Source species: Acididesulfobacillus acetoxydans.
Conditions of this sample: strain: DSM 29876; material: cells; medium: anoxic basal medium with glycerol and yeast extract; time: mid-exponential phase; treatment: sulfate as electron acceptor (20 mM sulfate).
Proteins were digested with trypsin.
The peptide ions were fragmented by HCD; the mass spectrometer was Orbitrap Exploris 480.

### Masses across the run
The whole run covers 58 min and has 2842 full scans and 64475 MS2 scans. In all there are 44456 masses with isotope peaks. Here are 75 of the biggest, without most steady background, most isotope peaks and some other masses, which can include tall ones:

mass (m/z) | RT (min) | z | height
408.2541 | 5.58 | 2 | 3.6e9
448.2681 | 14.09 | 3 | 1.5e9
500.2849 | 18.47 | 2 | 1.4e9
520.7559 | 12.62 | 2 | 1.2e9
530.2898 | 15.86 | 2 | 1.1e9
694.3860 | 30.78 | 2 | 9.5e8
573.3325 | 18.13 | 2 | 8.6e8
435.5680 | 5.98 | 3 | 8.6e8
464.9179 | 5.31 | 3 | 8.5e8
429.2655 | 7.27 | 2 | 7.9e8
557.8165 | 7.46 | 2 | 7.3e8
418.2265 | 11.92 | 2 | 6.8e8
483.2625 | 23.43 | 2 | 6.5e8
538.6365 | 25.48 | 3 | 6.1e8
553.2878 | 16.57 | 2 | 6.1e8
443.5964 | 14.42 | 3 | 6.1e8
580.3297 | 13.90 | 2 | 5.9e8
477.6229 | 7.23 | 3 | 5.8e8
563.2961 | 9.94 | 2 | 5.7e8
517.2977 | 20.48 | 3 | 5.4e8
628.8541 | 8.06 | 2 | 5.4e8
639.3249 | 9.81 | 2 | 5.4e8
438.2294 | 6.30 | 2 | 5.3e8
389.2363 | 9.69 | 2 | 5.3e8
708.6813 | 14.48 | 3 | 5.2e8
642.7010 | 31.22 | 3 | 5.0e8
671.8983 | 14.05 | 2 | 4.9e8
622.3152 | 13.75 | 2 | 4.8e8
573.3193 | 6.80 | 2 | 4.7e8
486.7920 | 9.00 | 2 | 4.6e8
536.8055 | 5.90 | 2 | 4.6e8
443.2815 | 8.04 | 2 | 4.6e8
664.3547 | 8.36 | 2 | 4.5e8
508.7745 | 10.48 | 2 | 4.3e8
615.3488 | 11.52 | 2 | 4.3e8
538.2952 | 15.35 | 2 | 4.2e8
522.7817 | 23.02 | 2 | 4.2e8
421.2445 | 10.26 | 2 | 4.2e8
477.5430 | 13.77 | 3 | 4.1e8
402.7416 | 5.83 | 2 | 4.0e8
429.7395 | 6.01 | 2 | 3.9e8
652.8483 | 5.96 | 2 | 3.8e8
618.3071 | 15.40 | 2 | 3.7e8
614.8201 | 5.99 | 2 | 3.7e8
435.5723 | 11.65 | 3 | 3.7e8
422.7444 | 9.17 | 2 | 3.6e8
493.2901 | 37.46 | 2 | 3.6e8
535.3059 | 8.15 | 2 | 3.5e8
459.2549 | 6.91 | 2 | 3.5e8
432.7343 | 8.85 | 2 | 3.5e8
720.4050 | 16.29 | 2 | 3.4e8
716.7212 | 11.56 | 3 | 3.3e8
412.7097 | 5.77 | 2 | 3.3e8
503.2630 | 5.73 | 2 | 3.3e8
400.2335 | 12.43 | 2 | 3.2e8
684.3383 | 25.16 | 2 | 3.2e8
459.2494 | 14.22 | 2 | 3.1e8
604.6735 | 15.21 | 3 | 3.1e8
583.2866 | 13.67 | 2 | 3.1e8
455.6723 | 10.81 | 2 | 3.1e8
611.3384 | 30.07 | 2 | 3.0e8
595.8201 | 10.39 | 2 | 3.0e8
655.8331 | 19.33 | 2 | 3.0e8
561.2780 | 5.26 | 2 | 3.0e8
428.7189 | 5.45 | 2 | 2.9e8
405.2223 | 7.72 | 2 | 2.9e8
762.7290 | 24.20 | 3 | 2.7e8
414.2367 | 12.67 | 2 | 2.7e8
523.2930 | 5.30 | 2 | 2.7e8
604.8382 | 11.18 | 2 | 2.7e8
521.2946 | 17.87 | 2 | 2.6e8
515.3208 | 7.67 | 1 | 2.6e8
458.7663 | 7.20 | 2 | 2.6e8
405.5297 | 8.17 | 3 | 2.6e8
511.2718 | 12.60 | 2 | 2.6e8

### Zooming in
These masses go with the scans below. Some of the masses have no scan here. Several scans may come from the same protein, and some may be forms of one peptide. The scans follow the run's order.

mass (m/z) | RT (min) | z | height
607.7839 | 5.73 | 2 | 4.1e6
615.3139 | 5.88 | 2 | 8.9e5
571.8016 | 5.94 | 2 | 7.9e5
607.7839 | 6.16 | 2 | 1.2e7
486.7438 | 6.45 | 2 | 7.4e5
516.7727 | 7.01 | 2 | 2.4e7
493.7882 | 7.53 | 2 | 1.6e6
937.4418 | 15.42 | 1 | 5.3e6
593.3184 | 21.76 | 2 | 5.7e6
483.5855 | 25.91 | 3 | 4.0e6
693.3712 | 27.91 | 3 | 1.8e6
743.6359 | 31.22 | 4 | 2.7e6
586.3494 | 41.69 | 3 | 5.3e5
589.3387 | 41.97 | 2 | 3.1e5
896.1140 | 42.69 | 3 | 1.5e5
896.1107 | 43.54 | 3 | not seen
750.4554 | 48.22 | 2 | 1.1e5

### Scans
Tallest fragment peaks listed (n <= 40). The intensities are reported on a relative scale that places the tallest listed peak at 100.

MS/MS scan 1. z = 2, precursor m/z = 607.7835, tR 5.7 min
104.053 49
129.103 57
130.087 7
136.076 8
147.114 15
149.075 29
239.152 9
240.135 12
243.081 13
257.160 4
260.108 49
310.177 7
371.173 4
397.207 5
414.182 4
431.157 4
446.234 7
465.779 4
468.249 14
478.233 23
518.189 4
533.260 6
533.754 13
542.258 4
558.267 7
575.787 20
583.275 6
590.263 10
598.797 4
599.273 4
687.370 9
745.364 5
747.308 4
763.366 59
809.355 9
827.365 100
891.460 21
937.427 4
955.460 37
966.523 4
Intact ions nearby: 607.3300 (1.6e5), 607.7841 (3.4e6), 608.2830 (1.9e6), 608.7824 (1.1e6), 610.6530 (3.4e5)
Candidate peptides: {"MQKPM(ox)DASYK": 0.99}
From: Aldehyde dehydrogenase B (DEACI_0771, A0A8S0WW96)
Identified fragments: [(827.365, "y7+"), (763.366, "y7-CH4SO+"), (129.103, "y1-H2O+"), (104.053, "immonium M"), (260.108, "b2+"), (955.460, "y8+"), (478.233, "y8++"), (891.460, "y8-CH4SO+"), (575.787, "precursor-CH4SO++"), (147.114, "y1+"), (468.249, "y4+"), (243.081, "b2-NH3+"), (533.754, "y9-NH3++"), (809.355, "y7-H2O+"), (136.076, "immonium Y"), (130.087, "y1-NH3+"), (446.234, "y8-CH4SO++"), (310.177, "y2+"), (583.275, "y5+"), (533.260, "y9-H2O++"), (397.207, "y3+"), (257.160, "int. QK"), (414.182, "y7++"), (371.173, "b3-NH3+"), (542.258, "y9++"), (599.273, "precursor-NH3++")]

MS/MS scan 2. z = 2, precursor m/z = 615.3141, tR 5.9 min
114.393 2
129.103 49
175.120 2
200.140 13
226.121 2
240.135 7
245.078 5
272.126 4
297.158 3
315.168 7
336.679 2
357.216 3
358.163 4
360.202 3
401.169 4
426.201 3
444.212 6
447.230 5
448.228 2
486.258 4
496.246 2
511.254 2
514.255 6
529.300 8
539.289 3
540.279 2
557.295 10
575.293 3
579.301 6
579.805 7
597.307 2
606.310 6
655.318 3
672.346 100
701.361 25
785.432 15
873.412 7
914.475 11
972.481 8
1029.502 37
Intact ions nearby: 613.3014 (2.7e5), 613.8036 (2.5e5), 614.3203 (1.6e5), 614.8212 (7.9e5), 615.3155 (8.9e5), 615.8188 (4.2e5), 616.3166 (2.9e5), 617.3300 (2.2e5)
Candidate peptides: {"EKVGDPGVSGER": 0.90}
From: 2-hydroxyglutaryl-CoA dehydratase, D-component (DEACI_1855, A0A8S0WFN1)
Identified fragments: [(701.361, "y7+"), (972.481, "y10+"), (240.135, "b2-H2O+"), (873.412, "y9+"), (606.310, "precursor-H2O++"), (357.216, "b3+"), (175.120, "y1+"), (511.254, "b5-H2O+")]
Probable second peptide in the scan: AKDELPQSGAGR/2 at m/z 614.82, with b2+ 200.140, b3+ 315.168, y4+ 360.202, b4+ 444.212, b5+ 557.295, y6+ 575.293, y7+ 672.346, y8+ 785.432, y9+ 914.475, y10+ 1029.502

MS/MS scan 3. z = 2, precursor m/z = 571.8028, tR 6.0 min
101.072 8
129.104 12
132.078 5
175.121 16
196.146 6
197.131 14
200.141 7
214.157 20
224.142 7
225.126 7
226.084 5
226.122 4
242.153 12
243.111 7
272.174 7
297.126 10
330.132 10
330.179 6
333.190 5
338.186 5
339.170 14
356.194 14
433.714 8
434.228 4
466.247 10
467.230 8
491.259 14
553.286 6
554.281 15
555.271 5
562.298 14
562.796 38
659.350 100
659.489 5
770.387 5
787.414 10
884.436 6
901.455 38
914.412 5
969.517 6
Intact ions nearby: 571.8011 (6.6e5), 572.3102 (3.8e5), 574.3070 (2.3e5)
Candidate peptides: {"QLNQPAGTSAR": 0.99}
From: AMP-dependent synthetase/ligase (DEACI_1603, A0A8S0W2X9)
Identified fragments: [(659.350, "y7+"), (562.796, "precursor-H2O++"), (901.455, "y9+"), (214.157, "a2+"), (175.121, "y1+"), (491.259, "y5+"), (356.194, "b3+"), (339.170, "b3-NH3+"), (562.298, "y6+"), (242.153, "b2+"), (466.247, "b4-H2O+"), (787.414, "y8+"), (101.072, "a1+"), (467.230, "b4-NH3+"), (225.126, "b2-NH3+"), (224.142, "b2-H2O+"), (243.111, "int. NQ"), (884.436, "y9-NH3+"), (330.179, "y7++"), (338.186, "b3-H2O+"), (333.190, "y3+"), (770.387, "y8-NH3+"), (226.122, "int. QP")]

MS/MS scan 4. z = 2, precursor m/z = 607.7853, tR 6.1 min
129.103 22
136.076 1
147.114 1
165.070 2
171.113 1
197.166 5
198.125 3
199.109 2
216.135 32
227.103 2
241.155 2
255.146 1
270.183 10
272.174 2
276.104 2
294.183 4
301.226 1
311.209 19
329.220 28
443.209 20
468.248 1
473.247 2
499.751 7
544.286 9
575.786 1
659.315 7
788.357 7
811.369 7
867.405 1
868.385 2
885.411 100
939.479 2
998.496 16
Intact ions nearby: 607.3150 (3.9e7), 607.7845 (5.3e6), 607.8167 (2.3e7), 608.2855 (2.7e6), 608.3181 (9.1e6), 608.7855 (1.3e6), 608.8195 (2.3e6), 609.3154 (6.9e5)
Candidate peptides: {"M(ox)QKPMDASYK": 0.90}
From: Aldehyde dehydrogenase B (DEACI_0771, A0A8S0WW96)
Identified fragments: [(129.103, "y1-H2O+"), (811.369, "y7+"), (276.104, "b2+"), (575.786, "precursor-CH4SO++"), (147.114, "y1+"), (468.248, "y4+"), (136.076, "immonium Y")]
Probable second peptide in the scan: SKLPEDASNPR/2 at m/z 607.31, with b2+ 216.135, y2+ 272.174, b3+ 329.220, y4+ 473.247, y5+ 544.286, y6+ 659.315, y7+ 788.357, y8+ 885.411, y9+ 998.496

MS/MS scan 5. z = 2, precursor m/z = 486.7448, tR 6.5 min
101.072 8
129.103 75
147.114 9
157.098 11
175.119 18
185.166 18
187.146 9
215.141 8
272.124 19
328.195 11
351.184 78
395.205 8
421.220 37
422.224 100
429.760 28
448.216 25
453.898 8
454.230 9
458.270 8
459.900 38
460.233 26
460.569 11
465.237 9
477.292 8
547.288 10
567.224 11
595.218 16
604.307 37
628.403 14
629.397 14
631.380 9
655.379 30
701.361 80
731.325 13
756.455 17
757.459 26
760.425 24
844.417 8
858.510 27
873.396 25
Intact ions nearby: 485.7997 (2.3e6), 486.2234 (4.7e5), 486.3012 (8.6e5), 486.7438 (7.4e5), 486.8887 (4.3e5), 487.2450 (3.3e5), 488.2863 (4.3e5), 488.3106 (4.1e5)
Relative to scan 2, this peptide measures about 257.14 Da lighter. The peaks in common include that scan's y1+, y7+ and y9+.
Candidate peptides: {"VGDPGVSGER": 0.99}
From: 2-hydroxyglutaryl-CoA dehydratase, D-component (DEACI_1855, A0A8S0WFN1)
Identified fragments: [(701.361, "y7+"), (351.184, "y7++"), (129.103, "a2+"), (604.307, "y6+"), (448.216, "y4+"), (873.396, "y9+"), (272.124, "b3+"), (175.119, "y1+"), (157.098, "b2+"), (547.288, "y5+")]

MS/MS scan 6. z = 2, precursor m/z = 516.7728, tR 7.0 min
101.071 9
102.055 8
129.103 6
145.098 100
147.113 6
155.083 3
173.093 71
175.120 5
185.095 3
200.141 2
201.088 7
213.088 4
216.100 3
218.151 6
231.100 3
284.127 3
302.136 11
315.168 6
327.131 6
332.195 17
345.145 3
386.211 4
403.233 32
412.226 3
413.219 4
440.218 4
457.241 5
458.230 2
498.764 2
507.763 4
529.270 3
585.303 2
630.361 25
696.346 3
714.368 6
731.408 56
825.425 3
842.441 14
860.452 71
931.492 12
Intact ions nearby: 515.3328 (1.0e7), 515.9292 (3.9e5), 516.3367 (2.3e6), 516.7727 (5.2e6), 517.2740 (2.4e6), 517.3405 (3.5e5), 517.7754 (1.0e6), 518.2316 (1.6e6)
Candidate peptides: {"TAETNLANAK": 0.99}
From: Efflux transporter, RND family, MFP subunit (DEACI_0234, A0A8S0W1N3)
Identified fragments: [(145.098, "a2+"), (860.452, "y8+"), (173.093, "b2+"), (731.408, "y7+"), (403.233, "y4+"), (630.361, "y6+"), (332.195, "y3+"), (842.441, "y8-H2O+"), (931.492, "y9+"), (302.136, "b3+"), (102.055, "immonium E"), (201.088, "int. AE"), (218.151, "y2+"), (327.131, "int. ETN-H2O"), (315.168, "y3-NH3+"), (147.113, "y1+"), (129.103, "y1-H2O+"), (457.241, "y9-H2O++"), (213.088, "int. ET-H2O"), (507.763, "precursor-H2O++"), (413.219, "int. NLAN"), (284.127, "b3-H2O+"), (216.100, "int. TN"), (231.100, "int. ET"), (155.083, "b2-H2O+"), (345.145, "int. ETN"), (458.230, "int. ETNL"), (200.141, "y2-H2O+")]

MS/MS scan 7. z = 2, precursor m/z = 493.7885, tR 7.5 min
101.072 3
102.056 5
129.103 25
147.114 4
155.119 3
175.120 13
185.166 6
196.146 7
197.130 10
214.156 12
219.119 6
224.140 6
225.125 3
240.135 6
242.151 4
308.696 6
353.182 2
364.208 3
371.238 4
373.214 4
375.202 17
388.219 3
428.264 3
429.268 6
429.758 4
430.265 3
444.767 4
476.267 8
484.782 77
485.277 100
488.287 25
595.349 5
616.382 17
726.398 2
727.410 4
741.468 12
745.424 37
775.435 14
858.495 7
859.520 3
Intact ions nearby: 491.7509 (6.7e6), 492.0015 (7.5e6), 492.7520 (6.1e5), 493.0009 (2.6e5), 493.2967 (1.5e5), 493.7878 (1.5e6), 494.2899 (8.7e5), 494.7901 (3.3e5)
Candidate peptides: {"QLEKLAER": 0.99}
From: Glutamate N-acetyltransferase (DEACI_0352, A0A8S0XZF8)
Identified fragments: [(485.277, "precursor-NH3++"), (484.782, "precursor-H2O++"), (745.424, "y6+"), (488.287, "y4+"), (616.382, "y5+"), (375.202, "y3+"), (175.120, "y1+"), (214.156, "a2+"), (224.140, "b2-H2O+"), (308.696, "y5++"), (595.349, "b5-NH3+"), (102.056, "immonium E"), (429.758, "y7++"), (373.214, "y6++"), (242.151, "b2+"), (727.410, "y6-H2O+"), (101.072, "a1+"), (364.208, "y6-H2O++"), (225.125, "b2-NH3+"), (353.182, "b3-H2O+")]

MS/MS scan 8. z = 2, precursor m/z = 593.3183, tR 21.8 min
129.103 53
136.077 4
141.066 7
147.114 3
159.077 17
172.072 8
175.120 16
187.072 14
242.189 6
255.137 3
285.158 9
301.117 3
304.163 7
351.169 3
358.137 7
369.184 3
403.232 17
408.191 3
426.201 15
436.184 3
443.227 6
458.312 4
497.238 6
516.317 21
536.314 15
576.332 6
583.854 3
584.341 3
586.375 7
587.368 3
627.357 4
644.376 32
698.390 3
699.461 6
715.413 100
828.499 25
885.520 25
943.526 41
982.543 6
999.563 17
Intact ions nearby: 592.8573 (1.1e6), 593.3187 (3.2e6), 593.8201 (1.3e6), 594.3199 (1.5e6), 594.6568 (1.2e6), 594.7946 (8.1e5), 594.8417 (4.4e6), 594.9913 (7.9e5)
Candidate peptides: {"GENGLAQIVER": 0.99}
From: 2-hydroxyglutaryl-CoA dehydratase, D-component (DEACI_1855, A0A8S0WFN1)
Identified fragments: [(715.413, "y6+"), (644.376, "y5+"), (885.520, "y8+"), (828.499, "y7+"), (516.317, "y4+"), (159.077, "a2+"), (999.563, "y9+"), (403.232, "y3+"), (175.120, "y1+"), (187.072, "b2+"), (285.158, "int. NGL"), (172.072, "int. NG"), (304.163, "y2+"), (358.137, "b4+"), (982.543, "y9-NH3+"), (698.390, "y6-NH3+"), (301.117, "b3+")]

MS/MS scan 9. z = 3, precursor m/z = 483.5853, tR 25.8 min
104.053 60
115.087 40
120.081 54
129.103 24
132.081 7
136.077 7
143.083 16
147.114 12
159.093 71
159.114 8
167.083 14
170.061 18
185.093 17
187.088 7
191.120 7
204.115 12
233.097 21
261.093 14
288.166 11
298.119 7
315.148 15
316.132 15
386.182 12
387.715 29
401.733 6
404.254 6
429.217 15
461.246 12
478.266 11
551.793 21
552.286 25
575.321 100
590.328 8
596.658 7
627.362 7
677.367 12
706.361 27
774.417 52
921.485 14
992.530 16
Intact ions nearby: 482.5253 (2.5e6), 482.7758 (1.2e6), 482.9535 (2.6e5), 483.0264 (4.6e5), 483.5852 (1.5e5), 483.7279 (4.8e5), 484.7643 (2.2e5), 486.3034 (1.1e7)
Candidate peptides: {"AAWQAFPSWKEK": 0.99}
From: Aldehyde dehydrogenase B (DEACI_0771, A0A8S0WW96)
Identified fragments: [(159.093, "immonium W"), (120.081, "immonium F"), (774.417, "y6+"), (115.087, "a2+"), (387.715, "y6++"), (552.286, "y9-NH3++"), (129.103, "y1-H2O+"), (551.793, "y9-H2O++"), (185.093, "int. PS"), (143.083, "b2+"), (992.530, "y8+"), (315.148, "int. WQ"), (921.485, "y7+"), (167.083, "int. PS-H2O"), (677.367, "y5+"), (461.246, "y7++"), (386.182, "int. AWQ"), (147.114, "y1+"), (590.328, "y4+"), (404.254, "y3+")]

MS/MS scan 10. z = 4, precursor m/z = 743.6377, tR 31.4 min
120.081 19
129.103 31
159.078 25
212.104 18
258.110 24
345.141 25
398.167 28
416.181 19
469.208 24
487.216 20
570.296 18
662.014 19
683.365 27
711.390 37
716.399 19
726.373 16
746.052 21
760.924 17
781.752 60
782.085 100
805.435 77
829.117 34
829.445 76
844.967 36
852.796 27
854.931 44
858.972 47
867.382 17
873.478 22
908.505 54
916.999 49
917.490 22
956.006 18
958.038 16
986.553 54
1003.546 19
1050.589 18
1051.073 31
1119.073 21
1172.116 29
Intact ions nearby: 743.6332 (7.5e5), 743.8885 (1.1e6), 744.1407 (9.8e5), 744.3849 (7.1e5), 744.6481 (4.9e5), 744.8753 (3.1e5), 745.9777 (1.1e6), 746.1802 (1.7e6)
Candidate peptides: {"ASADAAAAGGEQGVVSAQKAVEGAEKALATSR": 0.90}
From: Efflux transporter, RND family, MFP subunit (DEACI_0234, A0A8S0W1N3)
Identified fragments: [(782.085, "y24+++ M+1"), (805.435, "y25+++"), (829.445, "y26+++ M+1"), (781.752, "y24+++"), (986.553, "y20++"), (908.505, "y18++"), (858.972, "y17++"), (829.117, "y26+++"), (1172.116, "y24++"), (398.167, "b5-H2O+"), (852.796, "y27+++"), (345.141, "b4+"), (159.078, "b2+"), (469.208, "b6-H2O+"), (258.110, "int. EQ"), (487.216, "b6+"), (1003.546, "y10+"), (416.181, "b5+"), (212.104, "b3-H2O+"), (1050.589, "y21++"), (958.038, "y19++")]

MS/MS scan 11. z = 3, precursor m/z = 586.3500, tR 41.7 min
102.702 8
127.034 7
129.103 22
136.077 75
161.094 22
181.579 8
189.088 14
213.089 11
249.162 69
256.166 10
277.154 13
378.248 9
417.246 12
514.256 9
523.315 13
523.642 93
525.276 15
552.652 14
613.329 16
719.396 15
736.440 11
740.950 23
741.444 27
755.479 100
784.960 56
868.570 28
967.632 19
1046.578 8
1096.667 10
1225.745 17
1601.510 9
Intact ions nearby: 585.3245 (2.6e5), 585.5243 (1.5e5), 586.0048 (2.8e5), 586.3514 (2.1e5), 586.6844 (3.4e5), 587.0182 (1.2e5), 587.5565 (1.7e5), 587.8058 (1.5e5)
Candidate peptides: {"YIAALEEVLPLLREK": 0.90}
From: 2-hydroxyglutaryl-CoA dehydratase, D-component (DEACI_1855, A0A8S0WFN1)
Identified fragments: [(755.479, "y6+"), (136.077, "immonium Y"), (249.162, "a2+"), (868.570, "y7+"), (741.444, "b13++"), (740.950, "y13++"), (129.103, "y1-H2O+"), (967.632, "y8+"), (277.154, "b2+"), (256.166, "int. IAA"), (1096.667, "y9+"), (378.248, "y6++")]

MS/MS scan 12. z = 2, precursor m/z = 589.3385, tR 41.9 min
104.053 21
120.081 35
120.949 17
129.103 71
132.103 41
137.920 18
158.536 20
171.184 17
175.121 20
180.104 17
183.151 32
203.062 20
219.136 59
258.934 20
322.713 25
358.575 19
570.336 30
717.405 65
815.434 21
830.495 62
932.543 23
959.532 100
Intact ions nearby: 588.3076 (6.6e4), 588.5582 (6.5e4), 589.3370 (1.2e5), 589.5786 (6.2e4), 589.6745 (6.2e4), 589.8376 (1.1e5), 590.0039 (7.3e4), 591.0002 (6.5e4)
Candidate peptides: {"TRLQAFLESL": 0.99}
From: 2-hydroxyglutaryl-CoA dehydratase, D-component (DEACI_1855, A0A8S0WFN1)
Identified fragments: [(959.532, "b8+"), (717.405, "b6+"), (830.495, "b7+"), (219.136, "y2+"), (132.103, "y1+"), (120.081, "immonium F"), (570.336, "b5+")]

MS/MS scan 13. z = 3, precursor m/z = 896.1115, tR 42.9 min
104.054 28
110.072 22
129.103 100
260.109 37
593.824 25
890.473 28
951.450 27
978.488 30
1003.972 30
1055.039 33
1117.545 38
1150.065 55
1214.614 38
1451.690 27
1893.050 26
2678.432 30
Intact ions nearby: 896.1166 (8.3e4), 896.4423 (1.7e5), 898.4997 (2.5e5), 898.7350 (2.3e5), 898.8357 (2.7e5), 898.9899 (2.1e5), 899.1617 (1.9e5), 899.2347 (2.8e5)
Candidate peptides: {"MQKPMDASYKLYIGGQWVEGAEGK": 0.60, "other": 0.40}
From: Aldehyde dehydrogenase B (DEACI_0771, A0A8S0WW96), if the peptide is right
Identified fragments: [(129.103, "y1-H2O+"), (1150.065, "y21++"), (1117.545, "y11+"), (260.109, "b2+"), (978.488, "y18++"), (890.473, "y16-H2O++"), (104.054, "immonium M")]

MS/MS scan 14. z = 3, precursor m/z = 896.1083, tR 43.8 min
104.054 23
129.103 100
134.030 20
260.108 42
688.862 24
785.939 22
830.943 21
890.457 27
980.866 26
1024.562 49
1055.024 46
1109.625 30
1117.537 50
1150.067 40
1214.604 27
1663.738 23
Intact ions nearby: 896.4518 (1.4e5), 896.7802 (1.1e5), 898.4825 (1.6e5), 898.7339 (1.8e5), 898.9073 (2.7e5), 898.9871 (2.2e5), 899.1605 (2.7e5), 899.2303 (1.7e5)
Candidate peptides: {"MQKPMDASYKLYIGGQWVEGAEGK": 0.60, "other": 0.40}
From: Aldehyde dehydrogenase B (DEACI_0771, A0A8S0WW96), if the peptide is right
Identified fragments: [(129.103, "y1-H2O+"), (1117.537, "y11+"), (260.108, "b2+"), (1150.067, "y21++"), (890.457, "y16-H2O++"), (104.054, "immonium M")]

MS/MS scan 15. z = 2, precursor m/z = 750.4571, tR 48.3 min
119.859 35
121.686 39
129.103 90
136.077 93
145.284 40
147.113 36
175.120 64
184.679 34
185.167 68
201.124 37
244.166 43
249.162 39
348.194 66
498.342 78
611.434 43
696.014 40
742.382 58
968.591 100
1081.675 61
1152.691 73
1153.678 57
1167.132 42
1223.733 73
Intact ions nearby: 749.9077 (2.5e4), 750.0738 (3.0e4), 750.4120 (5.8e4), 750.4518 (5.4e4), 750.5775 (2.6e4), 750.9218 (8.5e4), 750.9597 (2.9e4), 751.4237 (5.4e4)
Candidate peptides: {"YIAALEEVLPLLR": 0.90}
From: 2-hydroxyglutaryl-CoA dehydratase, D-component (DEACI_1855, A0A8S0WFN1)
Identified fragments: [(968.591, "y8+"), (136.077, "immonium Y"), (498.342, "y4+"), (1223.733, "y11+"), (1152.691, "y10+"), (348.194, "b3+"), (175.120, "y1+"), (1081.675, "y9+"), (611.434, "y5+"), (249.162, "a2+")]

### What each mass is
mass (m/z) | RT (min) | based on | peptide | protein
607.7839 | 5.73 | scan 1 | MQKPM(ox)DASYK | Aldehyde dehydrogenase B (A0A8S0WW96)
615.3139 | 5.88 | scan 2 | EKVGDPGVSGER | 2-hydroxyglutaryl-CoA dehydratase, D-component (A0A8S0WFN1)
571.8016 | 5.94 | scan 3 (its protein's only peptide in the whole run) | QLNQPAGTSAR | AMP-dependent synthetase/ligase (A0A8S0W2X9) (rests on one peptide)
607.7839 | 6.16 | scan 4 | M(ox)QKPMDASYK | Aldehyde dehydrogenase B (A0A8S0WW96)
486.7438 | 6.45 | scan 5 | VGDPGVSGER | 2-hydroxyglutaryl-CoA dehydratase, D-component (A0A8S0WFN1)
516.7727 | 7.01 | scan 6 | TAETNLANAK | Efflux transporter, RND family, MFP subunit (A0A8S0W1N3)
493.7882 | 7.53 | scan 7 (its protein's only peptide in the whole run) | QLEKLAER | Glutamate N-acetyltransferase (A0A8S0XZF8) (rests on one peptide)
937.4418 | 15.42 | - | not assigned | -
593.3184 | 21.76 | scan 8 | GENGLAQIVER | 2-hydroxyglutaryl-CoA dehydratase, D-component (A0A8S0WFN1)
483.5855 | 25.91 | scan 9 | AAWQAFPSWKEK | Aldehyde dehydrogenase B (A0A8S0WW96)
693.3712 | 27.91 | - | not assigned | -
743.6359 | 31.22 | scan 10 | ASADAAAAGGEQGVVSAQKAVEGAEKALATSR | Efflux transporter, RND family, MFP subunit (A0A8S0W1N3)
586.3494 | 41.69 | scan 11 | YIAALEEVLPLLREK | 2-hydroxyglutaryl-CoA dehydratase, D-component (A0A8S0WFN1)
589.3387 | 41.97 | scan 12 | TRLQAFLESL | 2-hydroxyglutaryl-CoA dehydratase, D-component (A0A8S0WFN1)
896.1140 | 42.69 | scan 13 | MQKPMDASYKLYIGGQWVEGAEGK (uncertain) | Aldehyde dehydrogenase B (A0A8S0WW96), if the peptide is right
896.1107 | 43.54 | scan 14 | MQKPMDASYKLYIGGQWVEGAEGK (uncertain) | Aldehyde dehydrogenase B (A0A8S0WW96), if the peptide is right
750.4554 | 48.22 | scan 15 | YIAALEEVLPLLR | 2-hydroxyglutaryl-CoA dehydratase, D-component (A0A8S0WFN1)

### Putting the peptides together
- Scans 1, 4 and 9: 2 peptides of Aldehyde dehydrogenase B (DEACI_0771, A0A8S0WW96). These scans cover residues 1-10 and 54-65 of its 491 residues. Scans 13 and 14 may belong here too.
- Scans 2, 5, 8, 11, 12 and 15: 6 peptides of 2-hydroxyglutaryl-CoA dehydratase, D-component (DEACI_1855, A0A8S0WFN1). These scans cover residues 247-271, 319-329 and 407-416 of its 416 residues.
- Scans 6 and 10: 2 peptides of Efflux transporter, RND family, MFP subunit (DEACI_0234, A0A8S0W1N3). These scans cover residues 176-217 of its 641 residues.